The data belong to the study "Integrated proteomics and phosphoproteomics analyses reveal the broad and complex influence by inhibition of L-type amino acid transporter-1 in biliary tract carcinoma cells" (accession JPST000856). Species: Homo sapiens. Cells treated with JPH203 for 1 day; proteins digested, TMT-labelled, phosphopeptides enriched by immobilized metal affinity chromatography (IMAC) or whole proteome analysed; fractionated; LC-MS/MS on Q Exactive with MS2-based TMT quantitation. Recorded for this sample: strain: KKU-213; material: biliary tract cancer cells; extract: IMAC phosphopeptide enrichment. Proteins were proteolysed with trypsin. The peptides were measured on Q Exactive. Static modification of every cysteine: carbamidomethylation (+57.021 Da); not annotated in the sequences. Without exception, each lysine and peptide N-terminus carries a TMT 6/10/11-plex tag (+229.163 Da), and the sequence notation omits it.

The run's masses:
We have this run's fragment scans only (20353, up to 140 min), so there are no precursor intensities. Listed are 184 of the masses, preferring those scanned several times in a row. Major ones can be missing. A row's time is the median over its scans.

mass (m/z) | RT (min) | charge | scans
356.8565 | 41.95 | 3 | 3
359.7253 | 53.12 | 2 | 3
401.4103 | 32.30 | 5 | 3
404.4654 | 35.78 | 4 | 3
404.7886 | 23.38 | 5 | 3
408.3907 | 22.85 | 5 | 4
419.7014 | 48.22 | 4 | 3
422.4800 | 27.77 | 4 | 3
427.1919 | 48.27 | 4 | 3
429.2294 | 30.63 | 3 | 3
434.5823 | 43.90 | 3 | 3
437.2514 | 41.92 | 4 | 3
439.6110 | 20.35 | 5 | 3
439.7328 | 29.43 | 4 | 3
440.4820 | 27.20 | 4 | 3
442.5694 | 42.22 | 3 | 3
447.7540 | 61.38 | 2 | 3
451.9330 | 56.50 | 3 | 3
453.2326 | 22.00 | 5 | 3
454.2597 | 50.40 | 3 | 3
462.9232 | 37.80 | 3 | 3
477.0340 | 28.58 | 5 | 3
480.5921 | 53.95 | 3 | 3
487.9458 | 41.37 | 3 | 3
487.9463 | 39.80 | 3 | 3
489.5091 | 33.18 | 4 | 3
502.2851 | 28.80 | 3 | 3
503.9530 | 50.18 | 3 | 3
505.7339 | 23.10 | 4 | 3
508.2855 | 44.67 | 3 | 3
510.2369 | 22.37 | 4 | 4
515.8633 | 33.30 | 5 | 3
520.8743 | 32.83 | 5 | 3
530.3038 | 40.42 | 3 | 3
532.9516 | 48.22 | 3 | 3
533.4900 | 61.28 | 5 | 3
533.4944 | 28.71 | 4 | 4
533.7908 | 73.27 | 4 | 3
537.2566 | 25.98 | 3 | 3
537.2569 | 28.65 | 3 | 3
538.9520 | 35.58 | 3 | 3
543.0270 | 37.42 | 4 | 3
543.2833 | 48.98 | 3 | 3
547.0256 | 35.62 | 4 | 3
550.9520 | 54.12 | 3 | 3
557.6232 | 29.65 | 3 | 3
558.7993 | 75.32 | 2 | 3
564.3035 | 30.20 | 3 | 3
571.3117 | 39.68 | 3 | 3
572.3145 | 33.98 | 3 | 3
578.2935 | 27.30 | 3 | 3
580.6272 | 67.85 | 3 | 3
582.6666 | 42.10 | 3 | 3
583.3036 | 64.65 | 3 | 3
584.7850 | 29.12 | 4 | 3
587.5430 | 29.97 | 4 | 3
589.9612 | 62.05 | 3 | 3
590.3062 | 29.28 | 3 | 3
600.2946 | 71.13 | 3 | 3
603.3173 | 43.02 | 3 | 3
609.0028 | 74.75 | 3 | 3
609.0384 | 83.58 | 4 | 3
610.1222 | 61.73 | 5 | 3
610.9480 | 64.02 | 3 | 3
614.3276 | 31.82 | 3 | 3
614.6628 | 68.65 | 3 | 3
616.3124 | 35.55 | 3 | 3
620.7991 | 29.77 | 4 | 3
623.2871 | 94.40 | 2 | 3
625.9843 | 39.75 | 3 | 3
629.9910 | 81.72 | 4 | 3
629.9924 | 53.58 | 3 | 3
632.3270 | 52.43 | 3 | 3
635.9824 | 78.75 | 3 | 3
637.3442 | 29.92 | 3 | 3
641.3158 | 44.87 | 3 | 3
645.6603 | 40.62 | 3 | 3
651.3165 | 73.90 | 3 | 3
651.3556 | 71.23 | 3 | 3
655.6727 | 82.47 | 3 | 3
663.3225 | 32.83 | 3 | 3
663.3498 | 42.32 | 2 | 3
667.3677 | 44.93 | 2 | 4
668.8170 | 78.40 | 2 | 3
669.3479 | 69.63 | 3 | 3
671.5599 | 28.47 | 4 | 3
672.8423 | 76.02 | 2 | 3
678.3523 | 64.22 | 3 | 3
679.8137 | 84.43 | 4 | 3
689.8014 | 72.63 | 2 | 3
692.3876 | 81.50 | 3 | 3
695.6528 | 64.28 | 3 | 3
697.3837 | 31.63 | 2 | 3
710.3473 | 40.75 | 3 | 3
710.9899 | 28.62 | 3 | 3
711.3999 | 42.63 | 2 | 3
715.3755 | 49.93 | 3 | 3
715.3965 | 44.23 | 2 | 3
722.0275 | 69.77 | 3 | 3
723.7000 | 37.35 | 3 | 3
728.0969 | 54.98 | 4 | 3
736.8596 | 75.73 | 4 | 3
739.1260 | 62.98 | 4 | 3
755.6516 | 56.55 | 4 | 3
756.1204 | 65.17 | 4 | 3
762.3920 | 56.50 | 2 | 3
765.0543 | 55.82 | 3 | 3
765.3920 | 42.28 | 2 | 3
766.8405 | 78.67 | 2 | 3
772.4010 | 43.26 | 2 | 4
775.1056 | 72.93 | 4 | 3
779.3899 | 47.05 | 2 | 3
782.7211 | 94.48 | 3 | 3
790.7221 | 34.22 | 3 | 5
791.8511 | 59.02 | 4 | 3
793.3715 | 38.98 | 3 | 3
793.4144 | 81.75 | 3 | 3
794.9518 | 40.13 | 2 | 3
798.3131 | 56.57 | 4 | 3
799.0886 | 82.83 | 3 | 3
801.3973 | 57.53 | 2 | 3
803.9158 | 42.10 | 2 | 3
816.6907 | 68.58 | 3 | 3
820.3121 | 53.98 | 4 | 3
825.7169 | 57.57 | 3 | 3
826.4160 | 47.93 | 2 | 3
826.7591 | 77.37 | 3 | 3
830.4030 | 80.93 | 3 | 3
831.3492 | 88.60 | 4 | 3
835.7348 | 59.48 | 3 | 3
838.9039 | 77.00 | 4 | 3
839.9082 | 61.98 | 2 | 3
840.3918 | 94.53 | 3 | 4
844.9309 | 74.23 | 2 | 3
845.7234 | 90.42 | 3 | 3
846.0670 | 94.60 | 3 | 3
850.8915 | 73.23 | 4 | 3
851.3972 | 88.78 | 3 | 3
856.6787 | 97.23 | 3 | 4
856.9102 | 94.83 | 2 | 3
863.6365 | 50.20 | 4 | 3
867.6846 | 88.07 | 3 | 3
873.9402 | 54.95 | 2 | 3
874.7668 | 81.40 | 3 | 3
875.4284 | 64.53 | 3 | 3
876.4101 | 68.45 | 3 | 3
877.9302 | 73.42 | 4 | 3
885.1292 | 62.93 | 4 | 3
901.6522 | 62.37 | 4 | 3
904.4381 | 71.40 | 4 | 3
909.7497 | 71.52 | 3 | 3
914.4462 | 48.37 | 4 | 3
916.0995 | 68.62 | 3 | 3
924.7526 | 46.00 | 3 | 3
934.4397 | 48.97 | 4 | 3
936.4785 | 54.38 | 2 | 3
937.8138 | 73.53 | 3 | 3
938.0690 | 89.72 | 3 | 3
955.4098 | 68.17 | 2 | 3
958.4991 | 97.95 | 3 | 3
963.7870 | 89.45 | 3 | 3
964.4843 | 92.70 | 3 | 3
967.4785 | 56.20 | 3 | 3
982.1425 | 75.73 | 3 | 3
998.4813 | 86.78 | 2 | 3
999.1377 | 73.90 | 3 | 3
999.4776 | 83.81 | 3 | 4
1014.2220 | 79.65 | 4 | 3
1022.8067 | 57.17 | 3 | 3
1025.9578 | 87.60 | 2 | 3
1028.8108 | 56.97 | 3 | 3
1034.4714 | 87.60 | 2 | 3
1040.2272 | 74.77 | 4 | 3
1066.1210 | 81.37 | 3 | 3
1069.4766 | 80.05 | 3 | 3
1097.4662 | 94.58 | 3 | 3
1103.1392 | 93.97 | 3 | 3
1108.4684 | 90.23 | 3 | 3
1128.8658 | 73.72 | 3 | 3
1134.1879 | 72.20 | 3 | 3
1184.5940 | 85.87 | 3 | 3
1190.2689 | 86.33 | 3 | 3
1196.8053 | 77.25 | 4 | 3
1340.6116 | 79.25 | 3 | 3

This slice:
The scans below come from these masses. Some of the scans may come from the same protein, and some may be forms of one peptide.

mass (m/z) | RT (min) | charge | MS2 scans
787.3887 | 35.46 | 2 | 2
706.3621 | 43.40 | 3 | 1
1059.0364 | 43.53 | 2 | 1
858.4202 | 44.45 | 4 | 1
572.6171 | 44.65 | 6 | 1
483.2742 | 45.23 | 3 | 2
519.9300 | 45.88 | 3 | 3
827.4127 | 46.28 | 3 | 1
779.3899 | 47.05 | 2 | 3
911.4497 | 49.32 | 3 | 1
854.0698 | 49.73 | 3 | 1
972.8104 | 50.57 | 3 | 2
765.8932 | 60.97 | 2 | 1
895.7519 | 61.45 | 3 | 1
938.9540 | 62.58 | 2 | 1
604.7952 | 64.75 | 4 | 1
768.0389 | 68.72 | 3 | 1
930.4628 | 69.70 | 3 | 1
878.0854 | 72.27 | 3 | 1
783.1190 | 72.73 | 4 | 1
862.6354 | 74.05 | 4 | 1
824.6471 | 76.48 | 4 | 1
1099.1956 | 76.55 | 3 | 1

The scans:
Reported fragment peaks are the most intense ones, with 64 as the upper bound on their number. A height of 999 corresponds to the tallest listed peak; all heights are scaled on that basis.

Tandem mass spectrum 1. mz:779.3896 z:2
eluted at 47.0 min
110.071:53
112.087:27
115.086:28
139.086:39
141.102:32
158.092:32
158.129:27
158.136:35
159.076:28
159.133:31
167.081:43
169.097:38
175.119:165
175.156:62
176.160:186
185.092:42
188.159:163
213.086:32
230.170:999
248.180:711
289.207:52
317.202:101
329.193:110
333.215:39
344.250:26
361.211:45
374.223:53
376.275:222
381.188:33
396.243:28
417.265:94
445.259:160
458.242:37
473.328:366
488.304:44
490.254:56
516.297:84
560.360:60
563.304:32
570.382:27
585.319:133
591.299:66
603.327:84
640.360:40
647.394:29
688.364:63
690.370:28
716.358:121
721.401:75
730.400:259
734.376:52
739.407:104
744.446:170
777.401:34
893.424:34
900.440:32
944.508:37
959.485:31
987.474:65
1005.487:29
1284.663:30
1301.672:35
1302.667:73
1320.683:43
Peptide call: SGAAS[+79.9663]MPSSPK
Confidence: very likely
Protein: Pleckstrin homology-like domain family B member 2 (PHLDB2, Q86SQ0)
Fragment ions:
y1 +K	376.275
y2 +P	473.328
y3 +S	560.360
y4 +S	647.394
y5 +P	744.446
b1 +S	317.202
b2 +G	374.223
b3 +A	445.259
b4 +A	516.297
y7-H3PO4	944.508
b5-H3PO4	585.319
b6-H3PO4	716.358
b8-H3PO4	900.440
b9-H3PO4	987.474
a1	289.207
a3	417.265
a4	488.304
precursor-H3PO4²⁺	730.400
tag ion	230.170

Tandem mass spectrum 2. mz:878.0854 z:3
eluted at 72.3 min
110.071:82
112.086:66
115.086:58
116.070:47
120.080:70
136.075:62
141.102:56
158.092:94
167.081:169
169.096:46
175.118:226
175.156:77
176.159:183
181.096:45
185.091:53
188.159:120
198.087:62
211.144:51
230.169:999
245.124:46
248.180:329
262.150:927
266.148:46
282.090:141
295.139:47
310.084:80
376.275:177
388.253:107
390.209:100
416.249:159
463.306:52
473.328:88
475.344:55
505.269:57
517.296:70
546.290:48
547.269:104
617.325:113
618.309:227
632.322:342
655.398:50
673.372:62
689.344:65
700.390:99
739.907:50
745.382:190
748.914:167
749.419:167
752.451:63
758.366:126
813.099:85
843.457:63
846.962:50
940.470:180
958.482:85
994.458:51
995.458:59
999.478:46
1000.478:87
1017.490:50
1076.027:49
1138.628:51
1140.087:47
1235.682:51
Peptide call: WTDGS[+79.9663]LS[+79.9663]PPAKEPLASDSR
Confidence: near certain
Protein: Rho guanine nucleotide exchange factor 11 (ARHGEF11, O15085)
Fragment ions:
y1 +R	175.118
y2 +S	262.150
y7	745.382
y11²⁺	700.390
y12²⁺ +P	748.914
b1 +W	416.249
b2 +T	517.296
b3 +D	632.322
b4 +G	689.344
y1-NH3	158.092
y2-NH3	245.124
y12-H2O²⁺	739.907
b5-H3PO4	758.366
a1	388.253
internal-PPA	266.148
internal-PAKE	655.398
internal-PPAKE	752.451
R-NH3 immonium	112.086
tag ion	230.169
y12²⁺ M+1	749.419

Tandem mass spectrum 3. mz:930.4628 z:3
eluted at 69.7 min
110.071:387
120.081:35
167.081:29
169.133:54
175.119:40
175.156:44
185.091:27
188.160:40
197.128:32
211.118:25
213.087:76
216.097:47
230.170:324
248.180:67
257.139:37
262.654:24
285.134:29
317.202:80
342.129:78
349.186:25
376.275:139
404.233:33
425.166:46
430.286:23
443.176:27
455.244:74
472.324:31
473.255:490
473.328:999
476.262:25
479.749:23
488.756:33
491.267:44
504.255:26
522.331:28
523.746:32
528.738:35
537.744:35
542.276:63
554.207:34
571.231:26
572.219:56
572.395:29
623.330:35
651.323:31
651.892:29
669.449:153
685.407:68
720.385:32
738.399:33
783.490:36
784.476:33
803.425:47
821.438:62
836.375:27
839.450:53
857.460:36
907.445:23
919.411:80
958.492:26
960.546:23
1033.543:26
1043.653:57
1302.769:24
Peptide call: SSS[+79.9663]PPATHFPDETEITNPVPK
Confidence: very likely
Protein: DNA topoisomerase 2-alpha (TOP2A, P11388)
Fragment ions:
y1 +K	376.275
y2 +P	473.328
y3 +V	572.395
y4 +P	669.449
y5 +N	783.490
b1 +S	317.202
b2 +S	404.233
b3 +S[+79.9663]	571.231
b6 +PPA	836.375
b8²⁺ +TH	537.744
b3-H3PO4	473.255
b6-H3PO4	738.399
b7-H3PO4	839.450
b7-H2O	919.411
b8-H3PO4²⁺	488.756
b8-H2O²⁺	528.738
internal-PV-CO	169.133
internal-PD-CO	185.091
internal-PV	197.128
internal-PD	213.087
internal-TN	216.097
internal-HF-CO	257.139
internal-HF	285.134
internal-PDE	342.129
internal-PDET	443.176
internal-PPATH	504.255
internal-PDETE	572.219
internal-PPATHF	651.323
H immonium	110.071
F immonium	120.081
tag ion	230.170

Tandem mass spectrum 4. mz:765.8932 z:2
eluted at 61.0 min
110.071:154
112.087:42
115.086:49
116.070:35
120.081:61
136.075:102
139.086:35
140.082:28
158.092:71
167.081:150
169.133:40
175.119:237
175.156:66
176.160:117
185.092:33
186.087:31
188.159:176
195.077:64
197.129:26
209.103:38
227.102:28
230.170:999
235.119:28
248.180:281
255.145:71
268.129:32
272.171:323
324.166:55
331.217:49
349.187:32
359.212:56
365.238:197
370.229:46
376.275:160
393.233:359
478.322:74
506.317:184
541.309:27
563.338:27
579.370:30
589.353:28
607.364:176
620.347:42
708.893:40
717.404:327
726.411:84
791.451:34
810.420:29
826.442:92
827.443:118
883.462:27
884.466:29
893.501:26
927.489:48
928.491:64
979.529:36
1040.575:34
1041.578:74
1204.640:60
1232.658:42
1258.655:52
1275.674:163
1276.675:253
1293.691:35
Peptide call: YITPSTSLS[+79.9663]PR
Confidence: very likely
Protein: YLP motif-containing protein 1 (YLPM1, P49750)
Fragment ions:
y1 +R	175.119
y2 +P	272.171
b1 +Y	393.233
b2 +I	506.317
b3 +T	607.364
b5 +PS	791.451
b7 +TS	979.529
y1-NH3	158.092
y2-NH3	255.145
y5-H3PO4	541.309
y8-H3PO4	826.442
y9-H3PO4	927.489
y10-H3PO4	1040.575
b3-H2O	589.353
a1	365.238
a2	478.322
a3	579.370
R-NH3 immonium	112.087
Y immonium	136.075
tag ion	230.170

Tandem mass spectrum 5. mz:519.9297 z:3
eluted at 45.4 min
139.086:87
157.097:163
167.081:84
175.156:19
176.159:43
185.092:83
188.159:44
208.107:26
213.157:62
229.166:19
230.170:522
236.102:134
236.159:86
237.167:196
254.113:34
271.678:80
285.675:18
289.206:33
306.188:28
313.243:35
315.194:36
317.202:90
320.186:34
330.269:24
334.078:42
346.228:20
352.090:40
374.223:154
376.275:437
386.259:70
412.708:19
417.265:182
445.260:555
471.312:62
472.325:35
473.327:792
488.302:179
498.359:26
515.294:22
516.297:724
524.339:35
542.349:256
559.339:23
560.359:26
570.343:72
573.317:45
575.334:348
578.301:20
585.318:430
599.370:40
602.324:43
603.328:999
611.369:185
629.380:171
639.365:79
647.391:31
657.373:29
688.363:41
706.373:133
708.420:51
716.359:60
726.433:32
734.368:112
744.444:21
Same neutral mass as scan 1, in a different charge state, but 2 min earlier. A modification may sit on another residue here, which would move the fragments between the two sites. Shared peaks include scan 1's b1, b2, b3, b4, y1 and y2.
Peptide call: SGAASMPSS[+79.9663]PK
Confidence: very likely
Could also be: SGAASMPS[+79.9663]SPK (long shot)
Too few site-determining ions to place the modification firmly.
Protein: Pleckstrin homology-like domain family B member 2 (PHLDB2, Q86SQ0)
Fragment ions, assuming the first:
y1 +K	376.275
y2 +P	473.327
y2²⁺	237.167
y5²⁺ +PSS[+79.9663]	412.708
b1 +S	317.202
b2 +G	374.223
b3 +A	445.260
b4 +A	516.297
b5 +S	603.328
b6 +M	734.368
y3-H3PO4	542.349
y3-H3PO4²⁺	271.678
y4-H3PO4	629.380
y4-H3PO4²⁺	315.194
y5-H3PO4	726.433
b5-H2O	585.318
b6-H2O	716.359
a1	289.206
a2	346.228
a3	417.265
a4	488.302
a5	575.334
a6	706.373
internal-PS-CO	157.097
internal-PS-H2O	167.081
internal-PS	185.092
internal-PSS[+79.9663]-H2O	334.078
internal-PSS[+79.9663]	352.090
tag ion	230.170

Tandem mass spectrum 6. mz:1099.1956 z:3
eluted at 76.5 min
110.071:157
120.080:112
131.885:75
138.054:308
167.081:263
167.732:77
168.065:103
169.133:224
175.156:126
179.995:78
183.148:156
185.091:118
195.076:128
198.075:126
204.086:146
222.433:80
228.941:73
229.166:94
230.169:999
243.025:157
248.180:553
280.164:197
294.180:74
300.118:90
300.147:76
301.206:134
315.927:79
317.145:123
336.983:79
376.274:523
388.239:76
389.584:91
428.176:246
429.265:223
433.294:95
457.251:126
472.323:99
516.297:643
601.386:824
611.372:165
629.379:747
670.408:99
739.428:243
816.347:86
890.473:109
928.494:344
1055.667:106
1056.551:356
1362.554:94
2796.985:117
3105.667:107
Peptide call: AQSLPSDQPVGTFS[+79.9663]PLTTSDTSS[+79.9663]PQK selected as M+1
Confidence: long shot
Could also be: AQSLPSDQPVGTFSPLTTS[+79.9663]DTSS[+79.9663]PQK selected as M+1 (long shot); AQSLPSDQPVGTFSPLTTSDTS[+79.9663]S[+79.9663]PQK selected as M+1 (long shot); AQSLPSDQPVGTFSPLTTSDT[+79.9663]SS[+79.9663]PQK selected as M+1 (long shot)
Too few site-determining ions to place the modification firmly.
Protein: Serine/threonine-protein kinase PAK 6 (PAK6, Q9NQU5), if the peptide is right
Fragment ions, assuming the first:
y1 +K	376.274
y3 +PQ	601.386
b1 +A	301.206
b2 +Q	429.265
b3 +S	516.297
b4 +L	629.379
b7 +PSD	928.494
b8 +Q	1056.551
y4-H3PO4	670.408
b4-H2O	611.372
internal-PSD	300.118
internal-PSDQ	428.176
F immonium	120.080
tag ion	230.169

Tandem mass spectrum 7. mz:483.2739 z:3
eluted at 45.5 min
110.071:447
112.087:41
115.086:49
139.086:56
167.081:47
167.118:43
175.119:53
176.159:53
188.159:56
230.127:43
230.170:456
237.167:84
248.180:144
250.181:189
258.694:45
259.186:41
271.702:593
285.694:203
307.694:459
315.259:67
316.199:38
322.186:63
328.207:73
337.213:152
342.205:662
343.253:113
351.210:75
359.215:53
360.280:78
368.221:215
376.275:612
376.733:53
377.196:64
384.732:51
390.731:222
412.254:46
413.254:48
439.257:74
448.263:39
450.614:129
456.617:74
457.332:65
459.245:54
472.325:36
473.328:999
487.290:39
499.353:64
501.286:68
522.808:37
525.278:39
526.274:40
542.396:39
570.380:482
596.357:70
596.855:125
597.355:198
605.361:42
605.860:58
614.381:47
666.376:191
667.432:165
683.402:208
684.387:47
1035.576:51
Peptide call: LRDS[+79.9663]PPPK
Confidence: near certain
Protein: Serine/threonine-protein kinase PAK 6 (PAK6, Q9NQU5)
Fragment ions:
y1 +K	376.275
y2 +P	473.328
y2²⁺	237.167
y3 +P	570.380
y3²⁺	285.694
y4 +P	667.432
b1 +L	343.253
b2 +R	499.353
b2²⁺	250.181
b3 +D	614.381
b3²⁺	307.694
b3-NH3	597.355
b4-H3PO4	683.402
b4-H3PO4²⁺	342.205
b5-H3PO4²⁺	390.731
b6-H3PO4²⁺	439.257
a1	315.259
precursor-H3PO4³⁺	450.614
R-NH3 immonium	112.087
tag ion	230.170

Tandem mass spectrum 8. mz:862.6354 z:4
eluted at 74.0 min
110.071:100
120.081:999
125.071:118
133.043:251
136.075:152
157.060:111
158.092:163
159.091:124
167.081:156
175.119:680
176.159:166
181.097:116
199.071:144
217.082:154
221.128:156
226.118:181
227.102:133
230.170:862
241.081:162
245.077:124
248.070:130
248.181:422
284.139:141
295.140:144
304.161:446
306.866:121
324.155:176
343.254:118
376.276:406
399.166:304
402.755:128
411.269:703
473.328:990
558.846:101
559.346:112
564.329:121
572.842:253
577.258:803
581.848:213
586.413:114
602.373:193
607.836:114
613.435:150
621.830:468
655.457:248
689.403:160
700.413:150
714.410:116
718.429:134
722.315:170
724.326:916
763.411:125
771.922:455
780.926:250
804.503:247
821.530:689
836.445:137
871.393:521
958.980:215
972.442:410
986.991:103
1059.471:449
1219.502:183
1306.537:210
Peptide call: LRRPS[+79.9663]PPEPWDEEDGASCSTFFGSEER
Confidence: near certain
Protein: PHD and RING finger domain-containing protein 1 (PHRF1, Q9P1Y6)
Fragment ions:
y1 +R	175.119
y2 +E	304.161
y5 +GSE	577.258
y6 +F	724.326
y7 +F	871.393
y8 +T	972.442
y9 +S	1059.471
y10 +C	1219.502
y11 +S	1306.537
b1 +L	343.254
b3 +RR	655.457
b8²⁺	621.830
y1-NH3	158.092
b5-H3PO4	821.530
b5-H3PO4²⁺	411.269
b8-H3PO4²⁺	572.842
b10-H3PO4²⁺	714.410
b11-H3PO4²⁺	771.922
b12-H3PO4²⁺	836.445
b15-H3PO4²⁺	986.991
internal-SE-H2O	199.071
internal-SE	217.082
internal-PE	227.102
internal-DE	245.077
internal-SC	248.070
internal-PW	284.139
internal-PPE	324.155
internal-PWD	399.166
internal-PPEPWD	722.315
F immonium	120.081
C(cam) immonium	133.043
W immonium	159.091
tag ion	230.170

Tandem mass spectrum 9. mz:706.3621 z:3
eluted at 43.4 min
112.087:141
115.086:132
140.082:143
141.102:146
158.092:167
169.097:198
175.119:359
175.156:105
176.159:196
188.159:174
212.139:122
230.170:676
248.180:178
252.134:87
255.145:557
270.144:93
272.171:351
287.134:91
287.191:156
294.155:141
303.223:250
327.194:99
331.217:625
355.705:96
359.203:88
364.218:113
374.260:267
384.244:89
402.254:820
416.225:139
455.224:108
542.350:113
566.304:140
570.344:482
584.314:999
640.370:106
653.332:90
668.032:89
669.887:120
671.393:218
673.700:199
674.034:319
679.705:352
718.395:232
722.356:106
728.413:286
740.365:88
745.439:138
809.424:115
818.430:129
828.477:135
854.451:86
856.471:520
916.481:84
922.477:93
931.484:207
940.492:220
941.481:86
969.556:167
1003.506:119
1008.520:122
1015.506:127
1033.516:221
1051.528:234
Peptide call: TAPATGQLPGRSS[+79.9663]PAGSPR
Confidence: very likely
Protein: Serine/threonine-protein kinase PAK 6 (PAK6, Q9NQU5)
Fragment ions:
y1 +R	175.119
y2 +P	272.171
y3 +S	359.203
y4 +G	416.225
y6 +PA	584.314
b1 +T	331.217
b2 +A	402.254
b4 +PA	570.344
b5 +T	671.393
b6 +G	728.413
b7 +Q	856.471
b8 +L	969.556
b11²⁺ +PGR	640.370
y1-NH3	158.092
y2-NH3	255.145
y6-H2O	566.304
y7-H3PO4	653.332
y8-H3PO4	740.365
y17-H3PO4²⁺	809.424
b2-H2O	384.244
b13-H3PO4²⁺	718.395
a1	303.223
a2	374.260
a4	542.350
a7	828.477
precursor-H3PO4³⁺	673.700
internal-AP-CO	141.102
internal-AP	169.097
internal-PAT-H2O	252.134
internal-PAT	270.144
internal-TGQ	287.134
internal-PATGQ	455.224
R-NH3 immonium	112.087
tag ion	230.170
precursor-H3PO4³⁺ M+1	674.034

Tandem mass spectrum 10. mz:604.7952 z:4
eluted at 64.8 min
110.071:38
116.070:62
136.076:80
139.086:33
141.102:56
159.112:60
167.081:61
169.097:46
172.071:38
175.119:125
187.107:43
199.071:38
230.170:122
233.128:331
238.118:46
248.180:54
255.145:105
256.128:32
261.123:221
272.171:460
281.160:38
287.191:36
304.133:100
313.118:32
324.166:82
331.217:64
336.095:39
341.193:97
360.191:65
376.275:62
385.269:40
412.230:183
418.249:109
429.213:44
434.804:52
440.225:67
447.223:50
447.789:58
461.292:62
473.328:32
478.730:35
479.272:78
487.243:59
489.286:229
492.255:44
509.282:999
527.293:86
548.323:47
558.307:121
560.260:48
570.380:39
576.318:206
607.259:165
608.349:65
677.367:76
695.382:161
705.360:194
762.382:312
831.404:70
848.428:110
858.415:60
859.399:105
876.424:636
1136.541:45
Peptide call: TSASEGNPYVSSTLSVPAS[+79.9663]PR
Confidence: near certain
Protein: Pleckstrin homology-like domain family B member 2 (PHLDB2, Q86SQ0)
Fragment ions:
y1 +R	175.119
y2 +P	272.171
y5 +PAS[+79.9663]	607.259
y5²⁺	304.133
b1 +T	331.217
b2 +S	418.249
b3 +A	489.286
b4 +S	576.318
b5 +E	705.360
b6 +G	762.382
b7 +N	876.424
b9 +PY	1136.541
y2-NH3	255.145
y3-H3PO4	341.193
y4-H3PO4	412.230
y5-H3PO4	509.282
y6-H3PO4	608.349
y7-H3PO4	695.382
b4-H2O	558.307
b7-H2O	858.415
b7-NH3	859.399
a3	461.292
a4	548.323
a5	677.367
a7	848.428
internal-PA-CO	141.102
internal-VS-CO	159.112
internal-PA	169.097
internal-GN	172.071
internal-VS	187.107
internal-PY-CO	233.128
internal-PY	261.123
internal-PAS[+79.9663]	336.095
internal-PYV	360.191
internal-PYVS	447.223
Y immonium	136.076
tag ion	230.170

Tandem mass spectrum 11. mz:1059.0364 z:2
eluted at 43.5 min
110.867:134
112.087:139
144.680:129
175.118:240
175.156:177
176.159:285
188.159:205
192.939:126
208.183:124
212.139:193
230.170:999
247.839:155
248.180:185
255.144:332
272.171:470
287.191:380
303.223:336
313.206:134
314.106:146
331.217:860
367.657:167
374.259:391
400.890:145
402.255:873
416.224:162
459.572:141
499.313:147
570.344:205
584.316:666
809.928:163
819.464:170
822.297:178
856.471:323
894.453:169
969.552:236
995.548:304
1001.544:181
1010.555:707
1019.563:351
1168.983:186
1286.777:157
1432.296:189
Same neutral mass as scan 9, in a different charge state and at about the same time. The peaks in common include scan 9's b2, b4, b7, b8, y1, y2, y4 and y6.
Peptide call: TAPATGQLPGRSS[+79.9663]PAGSPR
Confidence: very likely
Could also be: TAPATGQLPGRS[+79.9663]SPAGSPR (long shot)
Too few site-determining ions to place the modification firmly.
Protein: Serine/threonine-protein kinase PAK 6 (PAK6, Q9NQU5)
Fragment ions, assuming the first:
y1 +R	175.118
y2 +P	272.171
y4 +GS	416.224
y6 +PA	584.316
b1 +T	331.217
b2 +A	402.255
b3 +P	499.313
b4 +A	570.344
b7 +TGQ	856.471
b8 +L	969.552
y2-NH3	255.144
a1	303.223
a2	374.259
R-NH3 immonium	112.087
tag ion	230.170

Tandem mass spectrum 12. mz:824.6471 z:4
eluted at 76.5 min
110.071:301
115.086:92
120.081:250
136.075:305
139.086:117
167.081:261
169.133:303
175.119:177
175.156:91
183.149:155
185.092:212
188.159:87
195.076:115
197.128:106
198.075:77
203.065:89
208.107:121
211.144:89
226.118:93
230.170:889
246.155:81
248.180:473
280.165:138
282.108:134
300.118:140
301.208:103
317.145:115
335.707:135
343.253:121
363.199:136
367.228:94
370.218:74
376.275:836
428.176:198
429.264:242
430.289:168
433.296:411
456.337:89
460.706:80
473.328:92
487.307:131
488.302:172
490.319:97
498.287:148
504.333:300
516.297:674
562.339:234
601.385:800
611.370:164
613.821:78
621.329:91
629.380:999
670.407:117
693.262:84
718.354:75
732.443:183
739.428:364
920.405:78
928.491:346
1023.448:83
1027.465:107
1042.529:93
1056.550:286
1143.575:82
Peptide call: AQSLPSDQPVGTFS[+79.9663]PLTTSDTSS[+79.9663]PQK selected as M+1
Confidence: long shot
Could also be: AQSLPSDQPVGTFSPLTTSDTS[+79.9663]S[+79.9663]PQK selected as M+1 (long shot); AQSLPSDQPVGTFSPLTTS[+79.9663]DTSS[+79.9663]PQK selected as M+1 (long shot); AQSLPSDQPVGTFSPLTTSDT[+79.9663]SS[+79.9663]PQK selected as M+1 (long shot)
Too few site-determining ions to place the modification firmly.
Protein: Serine/threonine-protein kinase PAK 6 (PAK6, Q9NQU5), if the peptide is right
Fragment ions, assuming the first:
y1 +K	376.275
y2 +Q	504.333
y3 +P	601.385
b1 +A	301.208
b2 +Q	429.264
b3 +S	516.297
b4 +L	629.380
b7 +PSD	928.491
b8 +Q	1056.550
y2-NH3	487.307
y4-H3PO4	670.407
y4-H3PO4²⁺	335.707
b3-H2O	498.287
b4-H2O	611.370
a3	488.302
internal-PS-H2O	167.081
internal-PV-CO	169.133
internal-LP-CO	183.149
internal-PS	185.092
internal-PV	197.128
internal-SD	203.065
internal-LP	211.144
internal-QP	226.118
internal-PSD-H2O	282.108
internal-PSD	300.118
internal-PSDQ	428.176
F immonium	120.081
tag ion	230.170

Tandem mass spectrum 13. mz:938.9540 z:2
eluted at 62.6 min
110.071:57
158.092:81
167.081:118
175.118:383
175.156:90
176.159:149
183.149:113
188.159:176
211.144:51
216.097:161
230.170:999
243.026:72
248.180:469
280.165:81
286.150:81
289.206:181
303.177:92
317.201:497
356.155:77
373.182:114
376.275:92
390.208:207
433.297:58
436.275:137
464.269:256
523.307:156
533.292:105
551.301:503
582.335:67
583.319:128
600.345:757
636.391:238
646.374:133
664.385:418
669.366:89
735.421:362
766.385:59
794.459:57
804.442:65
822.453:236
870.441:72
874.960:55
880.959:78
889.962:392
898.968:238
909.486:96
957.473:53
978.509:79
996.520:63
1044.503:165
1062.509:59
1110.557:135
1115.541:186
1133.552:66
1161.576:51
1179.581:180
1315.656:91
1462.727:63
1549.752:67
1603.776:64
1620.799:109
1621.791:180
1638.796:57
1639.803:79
Peptide call: SFSLASSSNS[+79.9663]PISQR
Confidence: near certain
Protein: Oxysterol-binding protein-related protein 11 (OSBPL11, Q9BXB4)
Fragment ions:
y1 +R	175.118
y2 +Q	303.177
y3 +S	390.208
y5 +PI	600.345
b1 +S	317.201
b2 +F	464.269
b3 +S	551.301
b4 +L	664.385
b5 +A	735.421
b6 +S	822.453
b7 +S	909.486
b8 +S	996.520
b9 +N	1110.557
y1-NH3	158.092
y2-NH3	286.150
y3-NH3	373.182
y5-H2O	582.335
y5-NH3	583.319
y6-H3PO4	669.366
y8-H3PO4	870.441
y9-H3PO4	957.473
y10-H3PO4	1044.503
y11-H3PO4	1115.541
y13-H3PO4	1315.656
y14-H3PO4	1462.727
b3-H2O	533.292
b4-H2O	646.374
b6-H2O	804.442
b8-H2O	978.509
b10-H3PO4	1179.581
a1	289.206
a2	436.275
a3	523.307
a4	636.391
a6	794.459
precursor-H3PO4²⁺	889.962
internal-PI-CO	183.149
internal-PI	211.144
internal-SQ	216.097
tag ion	230.170

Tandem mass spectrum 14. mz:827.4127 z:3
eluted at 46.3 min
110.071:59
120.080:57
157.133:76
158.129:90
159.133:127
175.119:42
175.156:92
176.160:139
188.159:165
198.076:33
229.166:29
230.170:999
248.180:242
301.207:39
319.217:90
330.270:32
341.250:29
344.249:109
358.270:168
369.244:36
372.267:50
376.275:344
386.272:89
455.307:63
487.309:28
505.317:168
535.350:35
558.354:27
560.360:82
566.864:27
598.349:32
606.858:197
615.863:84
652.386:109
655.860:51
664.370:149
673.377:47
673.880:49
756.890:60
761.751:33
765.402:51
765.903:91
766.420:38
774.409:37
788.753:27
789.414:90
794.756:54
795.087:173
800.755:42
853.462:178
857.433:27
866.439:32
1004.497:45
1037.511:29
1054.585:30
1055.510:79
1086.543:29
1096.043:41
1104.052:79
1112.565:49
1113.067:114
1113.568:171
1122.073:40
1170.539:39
Peptide call: RKPS[+79.9663]TSDDSDSNFEK
Confidence: very likely
Could also be: RKPSTS[+79.9663]DDSDSNFEK (long shot)
Too few site-determining ions to place the modification firmly.
Protein: DNA topoisomerase 2-alpha (TOP2A, P11388)
Fragment ions, assuming the first:
y1 +K	376.275
y2 +E	505.317
y3 +F	652.386
y4 +N	766.420
y5 +S	853.462
y7 +SD	1055.510
y8 +D	1170.539
b1 +R	386.272
b2²⁺ +K	372.267
y2-H2O	487.309
y7-H2O	1037.511
b4-H3PO4²⁺	455.307
b7-H3PO4²⁺	606.858
b8-H3PO4²⁺	664.370
b10-H3PO4²⁺	765.402
a1	358.270
precursor-H3PO4³⁺	794.756
F immonium	120.080
tag ion	230.170
b10-H3PO4²⁺ M+1	765.903

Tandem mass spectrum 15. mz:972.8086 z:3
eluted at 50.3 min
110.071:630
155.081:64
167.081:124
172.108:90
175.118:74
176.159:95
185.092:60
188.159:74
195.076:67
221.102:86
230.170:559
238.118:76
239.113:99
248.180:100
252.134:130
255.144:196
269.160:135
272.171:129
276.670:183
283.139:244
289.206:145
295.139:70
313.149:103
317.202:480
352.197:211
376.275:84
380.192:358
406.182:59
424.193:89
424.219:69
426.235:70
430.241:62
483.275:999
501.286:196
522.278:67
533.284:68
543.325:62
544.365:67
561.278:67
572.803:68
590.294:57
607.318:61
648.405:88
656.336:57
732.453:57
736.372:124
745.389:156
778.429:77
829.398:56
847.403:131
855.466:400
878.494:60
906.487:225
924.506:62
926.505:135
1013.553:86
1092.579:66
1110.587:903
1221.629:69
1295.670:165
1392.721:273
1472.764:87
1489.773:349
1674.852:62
Peptide call: SPSPPT[+79.9663]QHTGQPPGQPSAPSQLSAPR
Confidence: likely
Could also be: SPS[+79.9663]PPTQHTGQPPGQPSAPSQLSAPR (long shot); SPSPPTQHT[+79.9663]GQPPGQPSAPSQLSAPR (long shot)
Too few site-determining ions to place the modification firmly.
Protein: Rho GTPase-activating protein 17 (ARHGAP17, Q68EM7)
Fragment ions, assuming the first:
y1 +R	175.118
y2 +P	272.171
y3²⁺ +A	172.108
y4 +S	430.241
y5 +L	543.325
y8 +PSQ	855.466
y9 +A	926.505
y11 +PS	1110.587
y13 +GQ	1295.670
y14 +P	1392.721
y15 +P	1489.773
y15²⁺	745.389
y17 +GQ	1674.852
b1 +S	317.202
b3 +PS	501.286
y2-NH3	255.144
y11-H2O	1092.579
y12-NH3	1221.629
b3-H2O	483.275
b6-H3PO4	778.429
b7-H3PO4	906.487
b8-H3PO4²⁺	522.278
b9-H3PO4²⁺	572.803
a1	289.206
internal-PG	155.081
internal-PS-H2O	167.081
internal-PS	185.092
internal-HT-H2O	221.102
internal-HT	239.113
internal-PPG	252.134
internal-GQP	283.139
internal-QPS-H2O	295.139
internal-QPS	313.149
internal-GQPP	380.192
internal-QHTG	424.193
internal-PSQL	426.235
H immonium	110.071
tag ion	230.170

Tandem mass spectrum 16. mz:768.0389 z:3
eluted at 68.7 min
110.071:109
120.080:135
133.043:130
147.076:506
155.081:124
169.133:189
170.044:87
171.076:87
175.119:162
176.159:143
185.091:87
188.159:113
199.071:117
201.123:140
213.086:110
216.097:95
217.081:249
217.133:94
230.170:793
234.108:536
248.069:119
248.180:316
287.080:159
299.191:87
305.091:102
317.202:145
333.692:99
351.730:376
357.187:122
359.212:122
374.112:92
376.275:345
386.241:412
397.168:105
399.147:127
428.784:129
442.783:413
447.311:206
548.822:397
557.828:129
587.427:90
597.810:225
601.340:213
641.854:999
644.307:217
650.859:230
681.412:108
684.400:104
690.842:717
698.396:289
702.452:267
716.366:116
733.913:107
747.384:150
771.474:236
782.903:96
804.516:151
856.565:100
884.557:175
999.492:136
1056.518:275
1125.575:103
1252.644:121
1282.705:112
Peptide call: KDS[+79.9663]LPDADLASCGSLSQ
Confidence: near certain
Protein: Pleckstrin homology-like domain family B member 2 (PHLDB2, Q86SQ0)
Fragment ions:
y1 +Q	147.076
y2 +S	234.108
b1 +K	587.427
b2 +D	702.452
b2²⁺	351.730
b6²⁺	597.810
b8²⁺ +AD	690.842
b9²⁺ +L	747.384
b10²⁺ +A	782.903
y2-H2O	216.097
y2-NH3	217.081
b3-H3PO4	771.474
b3-H3PO4²⁺	386.241
b4-H3PO4	884.557
b4-H3PO4²⁺	442.783
b6-H3PO4²⁺	548.822
b8-H3PO4	1282.705
b8-H3PO4²⁺	641.854
b9-H3PO4²⁺	698.396
b10-H3PO4²⁺	733.913
internal-PD-CO	185.091
internal-SL	201.123
internal-PD	213.086
internal-SC	248.069
internal-SCG-H2O	287.080
internal-SCG	305.091
internal-PDAD	399.147
C(cam) immonium	133.043
tag ion	230.170

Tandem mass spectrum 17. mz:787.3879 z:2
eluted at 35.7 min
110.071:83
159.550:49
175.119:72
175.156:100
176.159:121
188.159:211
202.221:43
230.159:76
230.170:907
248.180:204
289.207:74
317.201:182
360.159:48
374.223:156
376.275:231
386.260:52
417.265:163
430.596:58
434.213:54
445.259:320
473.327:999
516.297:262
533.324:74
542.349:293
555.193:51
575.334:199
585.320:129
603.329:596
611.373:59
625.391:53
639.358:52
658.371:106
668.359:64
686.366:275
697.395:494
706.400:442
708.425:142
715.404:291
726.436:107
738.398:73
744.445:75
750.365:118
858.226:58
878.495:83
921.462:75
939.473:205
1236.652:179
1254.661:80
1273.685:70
Relative to scan 5, this peptide measures about 15.99 Da heavier. Shared peaks include that scan's b1, b2, b3, b4, b5, y1 and y2. Moved by the same mass: that scan's b6 to 750.365.
Peptide call: SGAASM[+15.9949]PSS[+79.9663]PK
Confidence: very likely
Protein: Pleckstrin homology-like domain family B member 2 (PHLDB2, Q86SQ0)
Fragment ions:
y1 +K	376.275
y2 +P	473.327
b1 +S	317.201
b2 +G	374.223
b3 +A	445.259
b4 +A	516.297
b5 +S	603.329
b6 +M[+15.9949]	750.365
y3-H3PO4	542.349
y5-H3PO4	726.436
b5-H2O	585.320
b6-CH4SO	686.366
a1	289.207
a3	417.265
a5	575.334
precursor-H3PO4²⁺	738.398
tag ion	230.170

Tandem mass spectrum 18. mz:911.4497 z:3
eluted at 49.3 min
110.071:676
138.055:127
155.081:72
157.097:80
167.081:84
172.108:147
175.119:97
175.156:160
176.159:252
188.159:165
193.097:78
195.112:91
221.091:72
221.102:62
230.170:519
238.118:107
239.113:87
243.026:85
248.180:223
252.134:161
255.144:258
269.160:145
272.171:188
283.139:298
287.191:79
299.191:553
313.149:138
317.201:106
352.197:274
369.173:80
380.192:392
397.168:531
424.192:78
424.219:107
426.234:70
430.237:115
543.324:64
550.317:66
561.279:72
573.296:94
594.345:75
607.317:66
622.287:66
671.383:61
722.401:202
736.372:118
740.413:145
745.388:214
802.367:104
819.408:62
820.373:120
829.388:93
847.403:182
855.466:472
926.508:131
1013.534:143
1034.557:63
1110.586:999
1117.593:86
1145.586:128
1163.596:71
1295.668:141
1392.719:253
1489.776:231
Peptide call: S[+79.9663]PPTQHTGQPPGQPSAPSQLSAPR
Confidence: near certain
Protein: Rho GTPase-activating protein 17 (ARHGAP17, Q68EM7)
Fragment ions:
y1 +R	175.119
y2 +P	272.171
y3²⁺ +A	172.108
y4 +S	430.237
y5 +L	543.324
y6 +Q	671.383
y8 +PS	855.466
y9 +A	926.508
y10 +S	1013.534
y11 +P	1110.586
y13 +GQ	1295.668
y14 +P	1392.719
y15 +P	1489.776
y15²⁺	745.388
b1 +S[+79.9663]	397.168
b5	820.373
b9²⁺	622.287
y2-NH3	255.144
b4-H3PO4	594.345
b5-H3PO4	722.401
b5-H2O	802.367
b9-H3PO4	1145.586
b9-H3PO4²⁺	573.296
a1	369.173
internal-PG	155.081
internal-PP	195.112
internal-HT-H2O	221.102
internal-HT	239.113
internal-PPG	252.134
internal-GQP	283.139
internal-QPS	313.149
internal-GQPP	380.192
internal-QHTG	424.192
internal-PPTQ	424.219
internal-PSQL	426.234
internal-PPTQH	561.279
H immonium	110.071
tag ion	230.170

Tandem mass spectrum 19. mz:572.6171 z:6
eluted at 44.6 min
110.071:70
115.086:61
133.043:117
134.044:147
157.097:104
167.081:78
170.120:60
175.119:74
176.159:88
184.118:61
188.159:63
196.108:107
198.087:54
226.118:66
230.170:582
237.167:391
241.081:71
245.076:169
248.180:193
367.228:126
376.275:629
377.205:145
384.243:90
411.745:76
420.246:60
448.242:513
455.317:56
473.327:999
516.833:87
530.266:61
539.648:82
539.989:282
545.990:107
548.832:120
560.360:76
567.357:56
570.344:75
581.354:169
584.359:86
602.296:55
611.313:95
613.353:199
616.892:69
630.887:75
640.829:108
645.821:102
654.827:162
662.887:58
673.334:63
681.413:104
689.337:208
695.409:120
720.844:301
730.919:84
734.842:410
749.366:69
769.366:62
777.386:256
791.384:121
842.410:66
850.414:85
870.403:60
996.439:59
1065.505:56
Peptide call: HGSEEARPQSCLVGSATGRPGGEGS[+79.9663]PSPK
Confidence: long shot
Could also be: HGSEEARPQSCLVGS[+79.9663]ATGRPGGEGSPSPK (long shot); HGSEEARPQSCLVGSATGRPGGEGSPS[+79.9663]PK (long shot); HGSEEARPQSCLVGSAT[+79.9663]GRPGGEGSPSPK (long shot)
Too few site-determining ions to place the modification firmly.
Protein: Serine/threonine-protein kinase PAK 6 (PAK6, Q9NQU5)
Fragment ions, assuming the first:
y1 +K	376.275
y2 +P	473.327
y2²⁺	237.167
y3 +S	560.360
y11²⁺	689.337
b1 +H	367.228
b1²⁺	184.118
b5	769.366
b9²⁺	611.313
b10²⁺ +S	654.827
b11²⁺ +C	734.842
b12²⁺ +L	791.384
y2-H2O	455.317
b10-H2O²⁺	645.821
H immonium	110.071
C(cam) immonium	133.043
tag ion	230.170

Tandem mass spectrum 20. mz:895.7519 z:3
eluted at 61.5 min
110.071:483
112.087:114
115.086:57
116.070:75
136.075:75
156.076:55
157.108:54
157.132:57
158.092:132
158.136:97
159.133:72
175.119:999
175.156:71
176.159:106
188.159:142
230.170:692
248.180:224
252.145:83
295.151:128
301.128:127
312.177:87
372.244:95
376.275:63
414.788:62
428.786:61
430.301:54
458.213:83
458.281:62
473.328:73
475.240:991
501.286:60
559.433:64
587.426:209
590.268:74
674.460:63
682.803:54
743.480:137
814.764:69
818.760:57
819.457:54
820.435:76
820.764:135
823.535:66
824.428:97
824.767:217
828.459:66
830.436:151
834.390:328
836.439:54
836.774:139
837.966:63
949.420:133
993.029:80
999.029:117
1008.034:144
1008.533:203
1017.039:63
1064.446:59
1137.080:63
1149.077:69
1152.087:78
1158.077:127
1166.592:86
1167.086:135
Peptide call: KSS[+79.9663]IS[+79.9663]SISGRDDLMDYHR
Confidence: toss-up
Could also be: KSS[+79.9663]ISS[+79.9663]ISGRDDLMDYHR (long shot); KSS[+79.9663]ISSIS[+79.9663]GRDDLMDYHR (long shot)
Too few site-determining ions to place the modification firmly.
Protein: Pleckstrin homology-like domain family B member 2 (PHLDB2, Q86SQ0)
Fragment ions, assuming the first:
y1 +R	175.119
y2 +H	312.177
y3 +Y	475.240
y4 +D	590.268
y6 +LM	834.390
y7 +D	949.420
y8 +D	1064.446
y11²⁺ +SGR	682.803
b1 +K	587.426
b2 +S	674.460
y1-H2O	157.108
y1-NH3	158.092
y2-NH3	295.151
y3-NH3	458.213
b3-H3PO4	743.480
b3-NH3	824.428
b3-H3PO4²⁺	372.244
b4-H3PO4²⁺	428.786
a1	559.433
internal-YH	301.128
H immonium	110.071
R-NH3 immonium	112.087
Y immonium	136.075
tag ion	230.170

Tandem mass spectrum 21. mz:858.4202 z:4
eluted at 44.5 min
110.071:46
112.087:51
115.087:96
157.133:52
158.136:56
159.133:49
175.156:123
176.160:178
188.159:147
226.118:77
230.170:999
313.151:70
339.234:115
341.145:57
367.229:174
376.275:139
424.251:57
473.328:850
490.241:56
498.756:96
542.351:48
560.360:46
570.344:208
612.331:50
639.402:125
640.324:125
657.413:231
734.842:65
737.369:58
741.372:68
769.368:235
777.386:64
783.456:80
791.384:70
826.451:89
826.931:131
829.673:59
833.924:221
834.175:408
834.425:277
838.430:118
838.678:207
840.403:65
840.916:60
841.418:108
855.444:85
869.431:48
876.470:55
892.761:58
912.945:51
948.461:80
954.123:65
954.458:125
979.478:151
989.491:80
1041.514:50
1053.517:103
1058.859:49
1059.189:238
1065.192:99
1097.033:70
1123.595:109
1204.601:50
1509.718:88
Peptide call: HGSEEARPQSCLVGSATGRPGGEGS[+79.9663]PSPK
Confidence: very likely
Protein: Serine/threonine-protein kinase PAK 6 (PAK6, Q9NQU5)
Fragment ions:
y1 +K	376.275
y2 +P	473.328
y3 +S	560.360
y4 +P	657.413
b1 +H	367.229
b2 +G	424.251
b4 +SE	640.324
b5 +E	769.368
b6 +A	840.403
b7²⁺ +R	498.756
b11²⁺	734.842
b12²⁺ +L	791.384
b13²⁺ +V	840.916
b14²⁺ +G	869.431
b15²⁺ +S	912.945
b16²⁺ +A	948.461
b19³⁺ +TGR	737.369
y3-H2O	542.351
y4-H2O	639.402
y6-H3PO4	783.456
y10-H3PO4	1123.595
y16-H3PO4²⁺	826.931
y17-H3PO4²⁺	876.470
b7-NH3	979.478
b19-NH3²⁺	1097.033
a1	339.234
a4	612.331
a5	741.372
precursor-H3PO4⁴⁺	833.924
internal-PQ	226.118
internal-PQS	313.151
internal-PGGE	341.145
H immonium	110.071
R-NH3 immonium	112.087
tag ion	230.170
precursor-H3PO4⁴⁺ M+1	834.175
precursor-H3PO4⁴⁺ M+2	834.425
b13²⁺ M+1	841.418

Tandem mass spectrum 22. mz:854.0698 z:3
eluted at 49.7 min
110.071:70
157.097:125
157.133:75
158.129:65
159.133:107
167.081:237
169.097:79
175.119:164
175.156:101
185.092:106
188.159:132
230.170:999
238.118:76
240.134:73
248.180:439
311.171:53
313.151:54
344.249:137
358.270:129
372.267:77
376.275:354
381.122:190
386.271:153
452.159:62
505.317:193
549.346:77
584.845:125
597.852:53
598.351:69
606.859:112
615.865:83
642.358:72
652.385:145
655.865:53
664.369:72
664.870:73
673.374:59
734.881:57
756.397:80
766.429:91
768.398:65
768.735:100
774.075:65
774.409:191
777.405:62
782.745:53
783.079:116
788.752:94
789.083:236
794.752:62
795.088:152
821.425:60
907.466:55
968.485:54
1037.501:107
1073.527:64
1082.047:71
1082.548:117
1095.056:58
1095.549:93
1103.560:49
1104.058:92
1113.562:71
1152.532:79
Compared with scan 14, this peptide measures about 79.97 Da heavier. The peaks in common include that scan's b1, b2²⁺, y1, y2, y3 and y4.
Peptide call: RKPSTS[+79.9663]DDS[+79.9663]DSNFEK
Confidence: toss-up
Could also be: RKPST[+79.9663]SDDS[+79.9663]DSNFEK (long shot); RKPS[+79.9663]TSDDS[+79.9663]DSNFEK (long shot); RKPSTS[+79.9663]DDSDS[+79.9663]NFEK (long shot)
Too few site-determining ions to place the modification firmly.
Protein: DNA topoisomerase 2-alpha (TOP2A, P11388)
Fragment ions, assuming the first:
y1 +K	376.275
y2 +E	505.317
y3 +F	652.385
y4 +N	766.429
y6 +DS	968.485
b1 +R	386.271
b2²⁺ +K	372.267
y7-H3PO4	1037.501
y8-H3PO4	1152.532
b6-H3PO4²⁺	549.346
b7-H3PO4²⁺	606.859
b8-H3PO4²⁺	664.369
tag ion	230.170
b8-H3PO4²⁺ M+1	664.870

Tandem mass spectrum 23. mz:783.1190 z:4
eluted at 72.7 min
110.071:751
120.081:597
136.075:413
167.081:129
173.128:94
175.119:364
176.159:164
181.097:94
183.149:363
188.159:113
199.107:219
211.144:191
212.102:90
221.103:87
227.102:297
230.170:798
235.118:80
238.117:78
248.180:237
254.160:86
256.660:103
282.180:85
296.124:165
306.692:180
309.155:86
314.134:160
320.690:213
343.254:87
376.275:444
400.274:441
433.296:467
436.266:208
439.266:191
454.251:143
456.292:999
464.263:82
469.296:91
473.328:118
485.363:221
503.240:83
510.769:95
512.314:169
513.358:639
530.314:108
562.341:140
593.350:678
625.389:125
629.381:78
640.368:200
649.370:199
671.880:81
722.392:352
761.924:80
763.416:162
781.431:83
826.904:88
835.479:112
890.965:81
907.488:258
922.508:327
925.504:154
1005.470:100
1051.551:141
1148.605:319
Peptide call: RGS[+79.9663]QPST[+79.9663]PRLS[+79.9663]PTFPESIEHPLAR
Confidence: toss-up
Could also be: RGS[+79.9663]QPST[+79.9663]PRLSPT[+79.9663]FPESIEHPLAR (long shot); RGS[+79.9663]QPS[+79.9663]TPRLS[+79.9663]PTFPESIEHPLAR (long shot); RGS[+79.9663]QPSTPRLS[+79.9663]PT[+79.9663]FPESIEHPLAR (long shot)
Too few site-determining ions to place the modification firmly.
Protein: RNA-binding E3 ubiquitin-protein ligase MEX3C (MEX3C, Q5U5Q3)
Fragment ions, assuming the first:
y1 +R	175.119
y4 +PLA	456.292
y5 +H	593.350
y6 +E	722.392
y7 +I	835.479
y8 +S	922.508
y9 +E	1051.551
y10 +P	1148.605
y4-NH3	439.266
b3-H3PO4	512.314
b3-H3PO4²⁺	256.660
b4-H3PO4	640.368
b4-H3PO4²⁺	320.690
b7-H3PO4	1005.470
b7-H3PO4²⁺	503.240
internal-PLA	282.180
internal-PES-H2O	296.124
internal-PES	314.134
H immonium	110.071
F immonium	120.081
tag ion	230.170

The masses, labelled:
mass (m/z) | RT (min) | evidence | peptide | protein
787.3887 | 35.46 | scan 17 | SGAASM[+15.9949]PSS[+79.9663]PK | PHLDB2
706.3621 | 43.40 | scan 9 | TAPATGQLPGRSS[+79.9663]PAGSPR | PAK6
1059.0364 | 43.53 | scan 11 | TAPATGQLPGRSS[+79.9663]PAGSPR (site uncertain) | PAK6
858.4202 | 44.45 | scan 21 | HGSEEARPQSCLVGSATGRPGGEGS[+79.9663]PSPK | PAK6
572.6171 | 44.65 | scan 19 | HGSEEARPQSCLVGSATGRPGGEGS[+79.9663]PSPK (site uncertain) | PAK6
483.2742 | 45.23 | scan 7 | LRDS[+79.9663]PPPK | PAK6
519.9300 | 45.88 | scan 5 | SGAASMPSS[+79.9663]PK (site uncertain) | PHLDB2
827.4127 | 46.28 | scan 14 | RKPS[+79.9663]TSDDSDSNFEK (site uncertain) | TOP2A
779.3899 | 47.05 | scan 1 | SGAAS[+79.9663]MPSSPK | PHLDB2
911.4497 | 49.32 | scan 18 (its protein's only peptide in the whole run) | S[+79.9663]PPTQHTGQPPGQPSAPSQLSAPR | ARHGAP17 (rests on one peptide)
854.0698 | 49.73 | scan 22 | RKPSTS[+79.9663]DDS[+79.9663]DSNFEK (site uncertain) | TOP2A
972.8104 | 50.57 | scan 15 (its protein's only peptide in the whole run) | SPSPPT[+79.9663]QHTGQPPGQPSAPSQLSAPR (site uncertain) | ARHGAP17 (rests on one peptide)
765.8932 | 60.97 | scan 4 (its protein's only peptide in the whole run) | YITPSTSLS[+79.9663]PR | YLPM1 (rests on one peptide)
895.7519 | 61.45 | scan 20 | KSS[+79.9663]IS[+79.9663]SISGRDDLMDYHR (site uncertain) | PHLDB2
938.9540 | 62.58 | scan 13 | SFSLASSSNS[+79.9663]PISQR | OSBPL11
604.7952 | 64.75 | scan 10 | TSASEGNPYVSSTLSVPAS[+79.9663]PR | PHLDB2
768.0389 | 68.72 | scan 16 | KDS[+79.9663]LPDADLASCGSLSQ | PHLDB2
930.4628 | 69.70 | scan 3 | SSS[+79.9663]PPATHFPDETEITNPVPK | TOP2A
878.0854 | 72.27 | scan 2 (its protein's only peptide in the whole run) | WTDGS[+79.9663]LS[+79.9663]PPAKEPLASDSR | ARHGEF11 (rests on one peptide)
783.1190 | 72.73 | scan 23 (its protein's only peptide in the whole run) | RGS[+79.9663]QPST[+79.9663]PRLS[+79.9663]PTFPESIEHPLAR (site uncertain) | MEX3C (rests on one peptide)
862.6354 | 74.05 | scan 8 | LRRPS[+79.9663]PPEPWDEEDGASCSTFFGSEER | PHRF1
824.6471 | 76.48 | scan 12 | AQSLPSDQPVGTFS[+79.9663]PLTTSDTSS[+79.9663]PQK selected as M+1 (only a guess) | PAK6, if the peptide is right
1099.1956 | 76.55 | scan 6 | AQSLPSDQPVGTFS[+79.9663]PLTTSDTSS[+79.9663]PQK selected as M+1 (only a guess) | PAK6, if the peptide is right

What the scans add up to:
- Scans 1, 5, 10, 16, 17 and 20: 4 peptides of Pleckstrin homology-like domain family B member 2 (PHLDB2, Q86SQ0). These scans cover residues 196-206, 316-336, 413-430 and 511-527 of its 1253 residues.
- Scans 3, 14 and 22: 2 peptides of DNA topoisomerase 2-alpha (TOP2A, P11388). These scans cover residues 1391-1411 and 1466-1480 of its 1531 residues.
- Scans 7, 9, 11, 19 and 21: 3 peptides of Serine/threonine-protein kinase PAK 6 (PAK6, Q9NQU5). These scans cover residues 222-250, 335-353 and 613-620 of its 681 residues. Scans 6 and 12 may belong here too.
- Scans 15 and 18: 2 peptides of Rho GTPase-activating protein 17 (ARHGAP17, Q68EM7). These scans cover residues 674-699 of its 881 residues.